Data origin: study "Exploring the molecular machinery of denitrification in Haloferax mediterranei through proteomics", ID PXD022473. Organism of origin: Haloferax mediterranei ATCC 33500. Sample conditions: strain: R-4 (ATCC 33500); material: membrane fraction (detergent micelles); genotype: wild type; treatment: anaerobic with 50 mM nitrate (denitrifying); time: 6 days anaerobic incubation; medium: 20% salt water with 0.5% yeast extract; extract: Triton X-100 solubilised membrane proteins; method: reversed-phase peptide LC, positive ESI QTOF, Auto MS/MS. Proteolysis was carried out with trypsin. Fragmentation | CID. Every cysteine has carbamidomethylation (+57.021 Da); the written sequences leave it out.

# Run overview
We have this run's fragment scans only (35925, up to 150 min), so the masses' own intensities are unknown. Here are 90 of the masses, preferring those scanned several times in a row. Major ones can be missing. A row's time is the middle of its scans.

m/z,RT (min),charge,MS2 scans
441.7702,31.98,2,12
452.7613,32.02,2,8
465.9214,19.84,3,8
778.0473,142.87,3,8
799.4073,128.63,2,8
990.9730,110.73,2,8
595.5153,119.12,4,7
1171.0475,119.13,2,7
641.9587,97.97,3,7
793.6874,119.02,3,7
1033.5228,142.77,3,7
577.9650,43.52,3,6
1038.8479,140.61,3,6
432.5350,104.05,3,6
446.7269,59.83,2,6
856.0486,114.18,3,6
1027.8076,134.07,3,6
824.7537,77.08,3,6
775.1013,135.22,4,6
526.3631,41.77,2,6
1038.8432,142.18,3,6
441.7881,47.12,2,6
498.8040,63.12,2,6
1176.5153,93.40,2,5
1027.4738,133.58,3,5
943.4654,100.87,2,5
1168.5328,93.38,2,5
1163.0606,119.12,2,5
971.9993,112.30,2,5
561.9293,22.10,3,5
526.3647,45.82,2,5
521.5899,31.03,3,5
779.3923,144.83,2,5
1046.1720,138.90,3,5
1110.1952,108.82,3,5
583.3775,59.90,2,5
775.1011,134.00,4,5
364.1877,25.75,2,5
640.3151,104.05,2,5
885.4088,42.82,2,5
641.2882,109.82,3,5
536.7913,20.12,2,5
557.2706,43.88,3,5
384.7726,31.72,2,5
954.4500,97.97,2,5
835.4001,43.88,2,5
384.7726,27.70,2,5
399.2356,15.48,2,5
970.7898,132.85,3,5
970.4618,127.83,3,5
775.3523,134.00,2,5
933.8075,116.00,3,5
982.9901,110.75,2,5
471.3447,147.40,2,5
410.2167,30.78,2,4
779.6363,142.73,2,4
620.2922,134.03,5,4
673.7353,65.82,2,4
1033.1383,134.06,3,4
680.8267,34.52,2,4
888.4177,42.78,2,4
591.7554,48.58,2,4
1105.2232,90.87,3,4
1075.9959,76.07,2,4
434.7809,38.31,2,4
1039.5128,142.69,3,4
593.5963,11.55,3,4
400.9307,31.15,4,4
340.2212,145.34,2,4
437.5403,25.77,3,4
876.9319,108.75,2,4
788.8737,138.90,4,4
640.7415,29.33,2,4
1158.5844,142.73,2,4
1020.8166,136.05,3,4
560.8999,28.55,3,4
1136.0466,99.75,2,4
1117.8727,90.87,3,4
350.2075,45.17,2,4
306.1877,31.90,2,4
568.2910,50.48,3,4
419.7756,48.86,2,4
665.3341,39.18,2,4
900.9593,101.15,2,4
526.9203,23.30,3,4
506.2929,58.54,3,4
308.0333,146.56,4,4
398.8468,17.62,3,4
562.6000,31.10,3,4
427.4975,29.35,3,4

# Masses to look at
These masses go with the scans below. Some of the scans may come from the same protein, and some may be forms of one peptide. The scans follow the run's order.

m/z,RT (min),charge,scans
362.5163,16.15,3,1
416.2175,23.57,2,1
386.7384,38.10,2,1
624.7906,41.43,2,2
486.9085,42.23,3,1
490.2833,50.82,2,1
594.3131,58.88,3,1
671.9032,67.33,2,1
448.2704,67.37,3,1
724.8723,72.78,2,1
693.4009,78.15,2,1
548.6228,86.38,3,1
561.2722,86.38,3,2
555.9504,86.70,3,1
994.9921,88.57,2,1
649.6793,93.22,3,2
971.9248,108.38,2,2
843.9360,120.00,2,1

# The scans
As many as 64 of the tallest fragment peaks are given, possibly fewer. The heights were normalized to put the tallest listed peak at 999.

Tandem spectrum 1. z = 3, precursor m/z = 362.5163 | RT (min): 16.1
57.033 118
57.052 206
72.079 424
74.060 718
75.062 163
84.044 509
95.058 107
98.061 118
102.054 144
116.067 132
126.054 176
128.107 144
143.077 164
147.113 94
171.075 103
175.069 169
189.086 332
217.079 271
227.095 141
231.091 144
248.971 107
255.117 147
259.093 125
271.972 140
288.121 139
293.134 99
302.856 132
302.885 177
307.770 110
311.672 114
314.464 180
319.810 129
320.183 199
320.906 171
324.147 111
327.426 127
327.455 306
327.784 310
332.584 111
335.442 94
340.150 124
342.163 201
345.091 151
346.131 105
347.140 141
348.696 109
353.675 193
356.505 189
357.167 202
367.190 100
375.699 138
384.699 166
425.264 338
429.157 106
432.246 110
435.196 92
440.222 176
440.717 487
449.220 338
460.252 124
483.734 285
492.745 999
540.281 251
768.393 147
Ion assignments:
492.745 y8^2+
74.060 a1
84.044 imm(E-18)
440.717 y7-17^2+
72.079 imm(V)
425.264 y3
449.220 y7^2+
189.086 b2
483.734 y8-18^2+
217.079 internal SE
540.281 y4
320.183 y5^2+
356.505 p-18^3+
440.222 y7-18^2+
384.699 y6^2+
75.062 a1 M+1
768.393 y6
102.054 imm(E)
375.699 y6-18^2+
259.093 internal EE
311.672 y5-17^2+
429.157 b4-18
171.075 b2-18
First choice: TSEEVDHIR
Match confidence: 0.90

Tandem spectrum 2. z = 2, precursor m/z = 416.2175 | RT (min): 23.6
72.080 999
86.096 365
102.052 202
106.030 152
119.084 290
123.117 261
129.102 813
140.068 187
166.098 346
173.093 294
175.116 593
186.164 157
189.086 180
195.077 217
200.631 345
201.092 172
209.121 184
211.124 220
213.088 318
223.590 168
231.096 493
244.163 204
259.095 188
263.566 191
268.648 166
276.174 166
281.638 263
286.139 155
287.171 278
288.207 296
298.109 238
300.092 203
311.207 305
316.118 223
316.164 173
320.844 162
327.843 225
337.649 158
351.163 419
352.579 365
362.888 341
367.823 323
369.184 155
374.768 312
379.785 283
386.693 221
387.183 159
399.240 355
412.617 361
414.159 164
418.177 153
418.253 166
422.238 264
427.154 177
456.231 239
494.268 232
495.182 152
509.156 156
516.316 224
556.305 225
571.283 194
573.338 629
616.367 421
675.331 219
Ion assignments: -
First choice: no confident match

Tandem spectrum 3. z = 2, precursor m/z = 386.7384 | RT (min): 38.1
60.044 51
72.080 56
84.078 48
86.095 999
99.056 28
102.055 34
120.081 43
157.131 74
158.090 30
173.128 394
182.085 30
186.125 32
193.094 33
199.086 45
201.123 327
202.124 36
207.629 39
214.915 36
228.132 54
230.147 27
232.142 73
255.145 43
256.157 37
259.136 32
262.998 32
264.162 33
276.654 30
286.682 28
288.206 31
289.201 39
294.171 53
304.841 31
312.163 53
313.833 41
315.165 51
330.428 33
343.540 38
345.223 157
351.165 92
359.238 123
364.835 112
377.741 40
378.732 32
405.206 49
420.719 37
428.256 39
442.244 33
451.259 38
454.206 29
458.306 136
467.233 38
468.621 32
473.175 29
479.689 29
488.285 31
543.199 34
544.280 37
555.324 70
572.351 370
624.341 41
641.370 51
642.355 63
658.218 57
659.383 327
Ion assignments:
86.095 imm(L/I)
173.128 a2
572.351 y5
659.383 y6
201.123 b2
345.223 y3
458.306 y4
232.142 y2
555.324 y5-17
642.355 y6-17
228.132 internal NL
641.370 y6-18
315.165 b3
60.044 imm(S)
428.256 b4
158.090 y1-17
286.682 y5^2+
First choice: ISNLLGR
Match confidence: 0.98

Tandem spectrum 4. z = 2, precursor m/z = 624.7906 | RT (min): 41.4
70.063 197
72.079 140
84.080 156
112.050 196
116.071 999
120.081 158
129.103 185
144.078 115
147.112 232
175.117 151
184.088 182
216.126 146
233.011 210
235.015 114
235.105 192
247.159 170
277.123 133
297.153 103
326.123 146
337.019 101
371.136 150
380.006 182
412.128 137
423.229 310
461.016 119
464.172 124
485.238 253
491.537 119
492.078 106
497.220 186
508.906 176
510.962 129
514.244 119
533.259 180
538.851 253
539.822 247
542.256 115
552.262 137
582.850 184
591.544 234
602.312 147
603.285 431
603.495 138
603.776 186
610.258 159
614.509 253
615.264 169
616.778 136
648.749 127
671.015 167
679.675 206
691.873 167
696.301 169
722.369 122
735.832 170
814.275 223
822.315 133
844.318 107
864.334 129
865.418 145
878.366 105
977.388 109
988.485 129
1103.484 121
Ion assignments: -
First choice: unidentified

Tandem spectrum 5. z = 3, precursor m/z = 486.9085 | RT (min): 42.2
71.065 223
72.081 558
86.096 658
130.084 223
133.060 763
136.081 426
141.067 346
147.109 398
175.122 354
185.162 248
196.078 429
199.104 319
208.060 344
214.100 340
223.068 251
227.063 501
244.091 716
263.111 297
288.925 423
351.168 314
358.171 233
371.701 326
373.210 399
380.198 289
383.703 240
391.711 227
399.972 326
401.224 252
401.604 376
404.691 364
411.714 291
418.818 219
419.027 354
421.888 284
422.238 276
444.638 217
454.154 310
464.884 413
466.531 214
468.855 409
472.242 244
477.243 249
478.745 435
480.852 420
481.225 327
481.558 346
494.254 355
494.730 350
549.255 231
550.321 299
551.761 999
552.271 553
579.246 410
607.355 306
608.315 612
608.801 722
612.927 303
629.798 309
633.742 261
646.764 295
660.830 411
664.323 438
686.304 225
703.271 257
Ion assignments:
551.761 y10^2+
244.091 b2
86.096 imm(L/I)
608.315 y11^2+
72.081 imm(V)
227.063 b2-17
494.254 y9^2+
175.122 y1
481.558 p-17^3+ M+1
481.225 p-17^3+
607.355 y5
401.224 y7^2+
First choice: DQLDADGHGVYIR
Match confidence: 0.99

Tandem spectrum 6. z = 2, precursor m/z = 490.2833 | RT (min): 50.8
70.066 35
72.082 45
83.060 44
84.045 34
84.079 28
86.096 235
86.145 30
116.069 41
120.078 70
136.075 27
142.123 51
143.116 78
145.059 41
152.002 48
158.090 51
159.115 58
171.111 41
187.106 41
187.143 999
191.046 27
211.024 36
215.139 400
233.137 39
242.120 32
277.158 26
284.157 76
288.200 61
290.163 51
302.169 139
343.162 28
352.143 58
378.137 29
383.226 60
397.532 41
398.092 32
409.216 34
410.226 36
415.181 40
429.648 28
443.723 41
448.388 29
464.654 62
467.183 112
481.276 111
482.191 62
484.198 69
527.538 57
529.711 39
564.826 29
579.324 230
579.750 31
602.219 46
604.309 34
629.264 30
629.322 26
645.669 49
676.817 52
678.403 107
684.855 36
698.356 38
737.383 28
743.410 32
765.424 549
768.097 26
Ion assignments:
187.143 a2
765.424 y7
215.139 b2
86.096 imm(L/I)
579.324 y5
302.169 b3
481.276 p-18^2+
678.403 y6
284.157 b3-18
383.226 b4-18
158.090 y1-17
290.163 y5^2+
72.082 imm(V)
171.111 internal GI
187.106 internal SV
409.216 y3
136.075 imm(Y)
First choice: TISVGIAYR
Match confidence: 0.90

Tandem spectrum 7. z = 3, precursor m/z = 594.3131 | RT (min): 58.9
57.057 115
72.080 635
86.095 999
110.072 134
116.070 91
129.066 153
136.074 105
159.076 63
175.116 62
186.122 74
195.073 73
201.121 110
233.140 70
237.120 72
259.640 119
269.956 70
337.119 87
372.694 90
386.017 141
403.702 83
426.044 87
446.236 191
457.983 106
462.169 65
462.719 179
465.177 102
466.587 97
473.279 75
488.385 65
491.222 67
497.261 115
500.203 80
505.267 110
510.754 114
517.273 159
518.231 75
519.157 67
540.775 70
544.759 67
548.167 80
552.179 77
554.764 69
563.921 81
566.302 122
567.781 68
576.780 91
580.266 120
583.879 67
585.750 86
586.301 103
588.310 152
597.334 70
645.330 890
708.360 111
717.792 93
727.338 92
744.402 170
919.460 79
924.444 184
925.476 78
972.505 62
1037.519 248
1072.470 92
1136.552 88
Ion assignments:
86.095 imm(L/I)
645.330 y7
72.080 imm(V)
1037.519 b10
446.236 y4
924.444 b9
462.719 b9^2+
744.402 y8
517.273 y5
129.066 internal GA
588.310 y6
110.072 imm(H)
708.360 b7
233.140 b4^2+
972.505 y10
175.116 y1
First choice: LTIHGGETDLVGAAVDGR
Match confidence: 0.99

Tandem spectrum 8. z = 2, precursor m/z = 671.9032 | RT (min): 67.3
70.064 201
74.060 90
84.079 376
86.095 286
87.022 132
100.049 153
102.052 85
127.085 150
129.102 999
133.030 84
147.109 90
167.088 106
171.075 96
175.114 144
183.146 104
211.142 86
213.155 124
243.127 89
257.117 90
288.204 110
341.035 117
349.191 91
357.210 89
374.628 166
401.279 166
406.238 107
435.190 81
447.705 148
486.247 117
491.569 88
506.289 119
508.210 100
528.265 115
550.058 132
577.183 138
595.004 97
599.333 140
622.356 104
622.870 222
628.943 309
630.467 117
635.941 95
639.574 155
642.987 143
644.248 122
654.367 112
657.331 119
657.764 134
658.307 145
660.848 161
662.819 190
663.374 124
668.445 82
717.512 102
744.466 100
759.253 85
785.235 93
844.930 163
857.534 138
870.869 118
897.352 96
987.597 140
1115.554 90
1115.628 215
Ion assignments:
84.079 imm(K-17)
86.095 imm(L/I)
1115.628 y9
401.279 y3
175.114 y1
599.333 b5
857.534 y7
663.374 p-17^2+
486.247 b4
288.204 y2
622.356 y10^2+
744.466 y6
74.060 imm(T)
357.210 b3
211.142 b2-17
First choice: VKEEIEITLLR
Match confidence: 0.99

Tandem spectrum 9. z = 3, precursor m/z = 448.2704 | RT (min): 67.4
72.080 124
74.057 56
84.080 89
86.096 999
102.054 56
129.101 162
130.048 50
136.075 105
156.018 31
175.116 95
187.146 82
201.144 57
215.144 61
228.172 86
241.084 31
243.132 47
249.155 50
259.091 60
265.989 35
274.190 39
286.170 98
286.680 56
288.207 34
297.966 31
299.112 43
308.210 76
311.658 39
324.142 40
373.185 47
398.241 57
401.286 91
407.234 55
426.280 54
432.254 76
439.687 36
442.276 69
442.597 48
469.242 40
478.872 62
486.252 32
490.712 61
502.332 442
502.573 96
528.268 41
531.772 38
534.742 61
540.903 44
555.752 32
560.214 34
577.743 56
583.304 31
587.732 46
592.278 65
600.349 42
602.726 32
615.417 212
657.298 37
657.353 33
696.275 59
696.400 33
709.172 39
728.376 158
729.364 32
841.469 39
The same neutral mass as scan 8, in a different charge state and at about the same time. Recurring here: that scan's b4, y1, y2 and y3.
Ion assignments:
86.096 imm(L/I)
502.332 y4
615.417 y5
728.376 b6
72.080 imm(V)
175.116 y1
401.286 y3
84.080 imm(K-17)
228.172 b2
308.210 y5^2+
259.091 internal EE
201.144 y3^2+
102.054 imm(E)
442.597 p-17^3+
243.132 internal EI
841.469 b7
288.207 y2
486.252 b4
First choice: VKEEIEITLLR
Match confidence: 0.99

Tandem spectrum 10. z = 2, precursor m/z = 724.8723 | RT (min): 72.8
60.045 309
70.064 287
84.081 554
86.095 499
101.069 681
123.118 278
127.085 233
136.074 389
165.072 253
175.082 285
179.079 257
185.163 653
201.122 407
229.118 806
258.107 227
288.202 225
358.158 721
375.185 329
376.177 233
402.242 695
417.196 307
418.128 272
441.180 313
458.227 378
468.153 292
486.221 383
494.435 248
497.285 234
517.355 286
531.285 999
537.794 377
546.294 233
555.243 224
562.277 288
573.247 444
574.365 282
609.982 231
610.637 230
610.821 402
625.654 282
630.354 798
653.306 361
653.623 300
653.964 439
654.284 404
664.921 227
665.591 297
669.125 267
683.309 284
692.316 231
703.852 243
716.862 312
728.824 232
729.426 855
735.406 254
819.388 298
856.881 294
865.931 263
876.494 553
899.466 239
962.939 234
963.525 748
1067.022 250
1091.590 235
Ion assignments:
531.285 y4
729.426 y6
229.118 b2
630.354 y5
963.525 y8
358.158 b3
402.242 y3
101.069 imm(Q)
876.494 y7
86.095 imm(L/I)
573.247 b5
201.122 a2
610.821 y10^2+
486.221 b4
458.227 a4
60.045 imm(S)
819.388 b7
1091.590 y9
546.294 y9^2+
258.107 internal EQ
288.202 y2
555.243 b5-18
First choice: DLEQSFVVENLR
Match confidence: 0.99

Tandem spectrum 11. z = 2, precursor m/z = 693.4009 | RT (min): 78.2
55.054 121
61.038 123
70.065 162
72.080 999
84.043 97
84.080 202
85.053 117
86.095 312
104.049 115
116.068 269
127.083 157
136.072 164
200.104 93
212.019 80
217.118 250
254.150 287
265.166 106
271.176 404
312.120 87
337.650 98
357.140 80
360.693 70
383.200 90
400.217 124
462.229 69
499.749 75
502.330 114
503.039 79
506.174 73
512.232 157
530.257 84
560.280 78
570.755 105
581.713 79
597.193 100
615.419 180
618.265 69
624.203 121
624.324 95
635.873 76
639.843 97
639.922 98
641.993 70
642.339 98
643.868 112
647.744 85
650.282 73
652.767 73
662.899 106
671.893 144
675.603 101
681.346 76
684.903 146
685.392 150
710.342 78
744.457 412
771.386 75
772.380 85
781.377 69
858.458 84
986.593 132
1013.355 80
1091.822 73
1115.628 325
Relative to scan 8, this peptide measures about 43.00 Da heavier. The peaks in common include that scan's y6 and y9. Moved by the same mass, divided by the ion's charge: that scan's b5 to 642.339, y10^2+ to 643.868.
Ion assignments:
72.080 imm(V)
744.457 y6
271.176 b2
1115.628 y9
86.095 imm(L/I)
254.150 b2-17
615.419 y5
512.232 b4-17
986.593 y8
400.217 b3
502.330 y4
643.868 y10^2+
642.339 b5
84.043 imm(E-18)
624.324 b5-18
771.386 b6
First choice: VK[Carbamyl]EEIEITLLR
Match confidence: 0.85
Alternatives: [Carbamyl]-VKEEIEITLLR [0.05]

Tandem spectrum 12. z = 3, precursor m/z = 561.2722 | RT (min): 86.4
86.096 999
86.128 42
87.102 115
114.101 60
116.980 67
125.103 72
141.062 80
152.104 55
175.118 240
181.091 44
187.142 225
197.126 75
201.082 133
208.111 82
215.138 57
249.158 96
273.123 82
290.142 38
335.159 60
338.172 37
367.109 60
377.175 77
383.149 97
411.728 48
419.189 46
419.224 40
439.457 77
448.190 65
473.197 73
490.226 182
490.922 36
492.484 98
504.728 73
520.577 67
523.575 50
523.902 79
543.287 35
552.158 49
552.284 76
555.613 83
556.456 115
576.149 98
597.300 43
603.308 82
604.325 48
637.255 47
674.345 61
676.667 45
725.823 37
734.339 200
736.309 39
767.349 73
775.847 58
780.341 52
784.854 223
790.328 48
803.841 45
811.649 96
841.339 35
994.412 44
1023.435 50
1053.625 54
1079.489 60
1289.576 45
Ion assignments:
86.096 imm(L/I)
175.118 y1
187.142 a2
784.854 y14^2+
734.339 y13^2+
490.226 y4
603.308 y5
273.123 y2-17
197.126 b2-18
473.197 y4-17
674.345 y6
1079.489 b10
775.847 y14-18^2+
215.138 b2
523.575 y14^3+
419.189 y3
290.142 y2
725.823 y13-17^2+
841.339 y7
First choice: LTAEVEVVEALAEDR with a calcium ion in place of two protons (+37.947 Da); the site is not settled
Match confidence: 0.90

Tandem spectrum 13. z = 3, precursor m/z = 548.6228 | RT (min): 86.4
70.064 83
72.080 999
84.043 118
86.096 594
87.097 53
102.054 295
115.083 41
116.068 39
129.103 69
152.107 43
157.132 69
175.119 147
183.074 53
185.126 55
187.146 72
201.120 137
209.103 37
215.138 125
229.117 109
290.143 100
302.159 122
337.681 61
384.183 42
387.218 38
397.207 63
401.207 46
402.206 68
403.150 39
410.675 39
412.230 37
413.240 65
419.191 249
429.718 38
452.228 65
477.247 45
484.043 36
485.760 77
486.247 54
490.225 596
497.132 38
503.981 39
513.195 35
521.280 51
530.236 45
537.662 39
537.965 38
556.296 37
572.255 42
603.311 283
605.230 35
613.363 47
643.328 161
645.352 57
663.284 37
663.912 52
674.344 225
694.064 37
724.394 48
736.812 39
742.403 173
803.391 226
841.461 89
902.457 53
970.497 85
Against scan 12, the neutral mass is about 37.95 Da lighter. Recurring here: scan 12's b2, y1, y2, y3, y4, y5 and y6. Shifted by that mass: that scan's y7 to 803.391.
Ion assignments:
72.080 imm(V)
490.225 y4
86.096 imm(L/I)
102.054 imm(E)
603.311 y5
419.191 y3
803.391 y7
674.344 y6
742.403 b7
643.328 b6
175.119 y1
215.138 b2
302.159 y5^2+
229.117 internal EV
290.143 y2
841.461 b8
970.497 b9
187.146 a2
402.206 y7^2+
413.240 internal VEAL
397.207 b4-18
337.681 y6^2+
902.457 y8
724.394 b7-18
477.247 y13^3+
First choice: LTAEVEVVEALAEDR
Match confidence: 0.99

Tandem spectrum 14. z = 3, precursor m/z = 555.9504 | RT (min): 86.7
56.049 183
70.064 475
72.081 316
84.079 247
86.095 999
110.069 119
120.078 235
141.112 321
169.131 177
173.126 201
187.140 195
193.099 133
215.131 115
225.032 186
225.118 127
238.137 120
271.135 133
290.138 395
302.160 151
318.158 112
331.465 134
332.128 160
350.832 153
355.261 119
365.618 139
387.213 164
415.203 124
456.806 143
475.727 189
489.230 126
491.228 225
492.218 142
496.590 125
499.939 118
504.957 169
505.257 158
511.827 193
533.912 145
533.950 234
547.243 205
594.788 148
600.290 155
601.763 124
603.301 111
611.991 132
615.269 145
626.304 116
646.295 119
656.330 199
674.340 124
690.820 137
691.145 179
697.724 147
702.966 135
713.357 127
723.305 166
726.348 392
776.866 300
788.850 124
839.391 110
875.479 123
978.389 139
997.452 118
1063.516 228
Ion assignments: -
First choice: no reliable match

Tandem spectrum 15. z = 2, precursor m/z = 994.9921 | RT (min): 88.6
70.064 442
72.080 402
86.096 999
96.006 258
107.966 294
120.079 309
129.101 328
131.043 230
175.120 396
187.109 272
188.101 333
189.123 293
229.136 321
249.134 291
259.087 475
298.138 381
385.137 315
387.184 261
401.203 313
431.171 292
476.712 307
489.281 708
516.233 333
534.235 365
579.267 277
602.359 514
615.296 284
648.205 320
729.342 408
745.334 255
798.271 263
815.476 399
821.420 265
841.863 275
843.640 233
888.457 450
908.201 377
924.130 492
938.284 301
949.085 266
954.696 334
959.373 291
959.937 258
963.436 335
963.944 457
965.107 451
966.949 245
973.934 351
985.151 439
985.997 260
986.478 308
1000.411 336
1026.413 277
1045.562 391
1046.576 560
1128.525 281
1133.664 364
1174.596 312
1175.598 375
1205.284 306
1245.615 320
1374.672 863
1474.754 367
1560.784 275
Ion assignments:
86.096 imm(L/I)
1374.672 y12
489.281 y4
602.359 y5
72.080 imm(V)
815.476 y7
175.120 y1
1045.562 y9
1175.598 y10 M+1
516.233 b5
1174.596 y10
986.478 p-17^2+
615.296 b6
1560.784 y14
387.184 internal EGLS
985.997 p-18^2+
First choice: EEGLSVEAETENVLSNIR
Match confidence: 0.99

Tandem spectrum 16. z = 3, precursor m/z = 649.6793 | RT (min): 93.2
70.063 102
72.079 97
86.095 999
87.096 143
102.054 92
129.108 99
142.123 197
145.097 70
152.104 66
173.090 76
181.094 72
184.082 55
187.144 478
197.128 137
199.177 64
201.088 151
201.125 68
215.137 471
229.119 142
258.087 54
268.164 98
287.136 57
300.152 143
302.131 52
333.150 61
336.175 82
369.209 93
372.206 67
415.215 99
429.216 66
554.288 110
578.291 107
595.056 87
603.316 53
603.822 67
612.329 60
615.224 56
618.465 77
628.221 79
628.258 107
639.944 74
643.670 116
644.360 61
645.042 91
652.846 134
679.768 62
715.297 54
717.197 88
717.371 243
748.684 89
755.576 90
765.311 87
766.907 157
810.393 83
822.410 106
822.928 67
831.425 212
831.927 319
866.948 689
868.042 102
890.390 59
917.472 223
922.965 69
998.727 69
Compared with scan 12, this peptide measures about 265.22 Da heavier. The peaks in common include scan 12's b2. Moved by the same mass, divided by the ion's charge: that scan's y13^2+ to 866.948 (y15^2+ here), y14^2+ to 917.472 (y16^2+ here).
Ion assignments:
86.095 imm(L/I)
866.948 y15^2+
187.144 a2
215.137 b2
831.927 y14^2+ M+1
717.371 y12^2+
917.472 y16^2+
831.425 y14^2+
766.907 y13^2+
201.088 internal AE
300.152 internal AEV
229.119 internal EV
197.128 b2-18
652.846 y11^2+
643.670 p-18^3+
822.410 y14-18^2+
415.215 b4
268.164 b3-18
72.079 imm(V)
102.054 imm(E)
201.125 internal EV-28
822.928 y14-17^2+
603.822 y10^2+ M+1
603.316 y10^2+
First choice: LTAEVEVVEALAEDRFR
Match confidence: 0.90

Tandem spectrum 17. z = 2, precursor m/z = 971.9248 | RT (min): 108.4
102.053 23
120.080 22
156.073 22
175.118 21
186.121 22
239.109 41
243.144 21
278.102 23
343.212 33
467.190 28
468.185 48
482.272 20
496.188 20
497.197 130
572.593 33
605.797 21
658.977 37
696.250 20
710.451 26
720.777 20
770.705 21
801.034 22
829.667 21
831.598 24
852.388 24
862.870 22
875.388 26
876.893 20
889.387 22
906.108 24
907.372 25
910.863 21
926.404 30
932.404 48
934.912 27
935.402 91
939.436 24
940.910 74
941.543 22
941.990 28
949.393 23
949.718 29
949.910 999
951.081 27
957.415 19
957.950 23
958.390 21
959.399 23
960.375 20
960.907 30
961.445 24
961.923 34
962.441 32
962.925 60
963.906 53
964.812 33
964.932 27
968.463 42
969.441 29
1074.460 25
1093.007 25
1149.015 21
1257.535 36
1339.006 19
Ion assignments: -
First choice: no confident match

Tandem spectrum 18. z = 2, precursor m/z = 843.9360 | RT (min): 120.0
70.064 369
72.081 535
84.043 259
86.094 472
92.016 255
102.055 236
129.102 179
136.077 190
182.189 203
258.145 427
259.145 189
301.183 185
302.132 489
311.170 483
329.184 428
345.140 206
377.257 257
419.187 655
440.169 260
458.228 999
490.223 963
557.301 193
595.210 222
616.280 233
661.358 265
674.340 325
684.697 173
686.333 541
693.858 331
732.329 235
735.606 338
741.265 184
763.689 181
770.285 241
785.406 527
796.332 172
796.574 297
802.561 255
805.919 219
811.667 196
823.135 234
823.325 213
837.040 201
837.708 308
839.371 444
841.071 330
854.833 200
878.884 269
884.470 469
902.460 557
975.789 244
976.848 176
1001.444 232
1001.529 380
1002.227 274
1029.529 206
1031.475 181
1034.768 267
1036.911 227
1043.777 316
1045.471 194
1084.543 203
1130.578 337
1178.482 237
Compared with scan 13, this peptide measures about 43.01 Da heavier. Recurring here: that scan's y3, y4, y6 and y8. Shifted by that mass: that scan's b2 to 258.145, b6 to 686.333, b7 to 785.406, b8 to 884.470.
Ion assignments:
458.228 b4
490.223 y4
419.187 y3
902.460 y8
686.333 b6
72.081 imm(V)
785.406 b7
302.132 internal TAE
311.170 b3-18
86.094 imm(L/I)
884.470 b8
329.184 b3
258.145 b2
1001.529 y9
1130.578 y10
674.340 y6
102.055 imm(E)
1084.543 b10
557.301 b5
301.183 a3
129.102 a1
First choice: [Carbamyl]-LTAEVEVVEALAEDR
Match confidence: 0.90

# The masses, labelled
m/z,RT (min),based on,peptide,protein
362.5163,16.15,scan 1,TSEEVDHIR,pepQ
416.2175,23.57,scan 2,unknown,-
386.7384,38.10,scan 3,ISNLLGR,dppF1
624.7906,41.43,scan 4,unknown,-
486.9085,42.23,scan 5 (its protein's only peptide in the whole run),DQLDADGHGVYIR,csh2 (rests on one peptide)
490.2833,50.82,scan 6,TISVGIAYR,fixC
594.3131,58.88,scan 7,LTIHGGETDLVGAAVDGR,aroA
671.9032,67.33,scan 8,VKEEIEITLLR,pepQ
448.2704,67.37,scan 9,VKEEIEITLLR,pepQ
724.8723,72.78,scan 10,DLEQSFVVENLR,fixC
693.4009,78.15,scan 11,VK[Carbamyl]EEIEITLLR (site uncertain),pepQ
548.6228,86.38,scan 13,LTAEVEVVEALAEDR,maoC
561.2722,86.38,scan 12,LTAEVEVVEALAEDR + a calcium ion in place of two protons (+37.947 Da) (site open),maoC
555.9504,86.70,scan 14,unknown,-
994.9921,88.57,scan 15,EEGLSVEAETENVLSNIR,pepQ
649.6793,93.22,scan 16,LTAEVEVVEALAEDRFR,maoC
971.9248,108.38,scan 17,unknown,-
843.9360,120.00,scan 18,[Carbamyl]-LTAEVEVVEALAEDR,maoC

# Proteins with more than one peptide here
- Scans 1, 8, 9, 11 and 15: 3 peptides of Aminopeptidase P family protein (pepQ, I3R4C8). These scans cover residues 125-142, 146-154 and 194-204 of its 391 residues.
- Scans 6 and 10: 2 peptides of FAD-dependent oxidoreductase (fixC, I3R5W1). These scans cover residues 256-264 and 374-385 of its 457 residues.
- Scans 12, 13, 16 and 18: 2 peptides of Enoyl-CoA hydratase (maoC, I3R9Z0). These scans cover residues 173-189 of its 219 residues.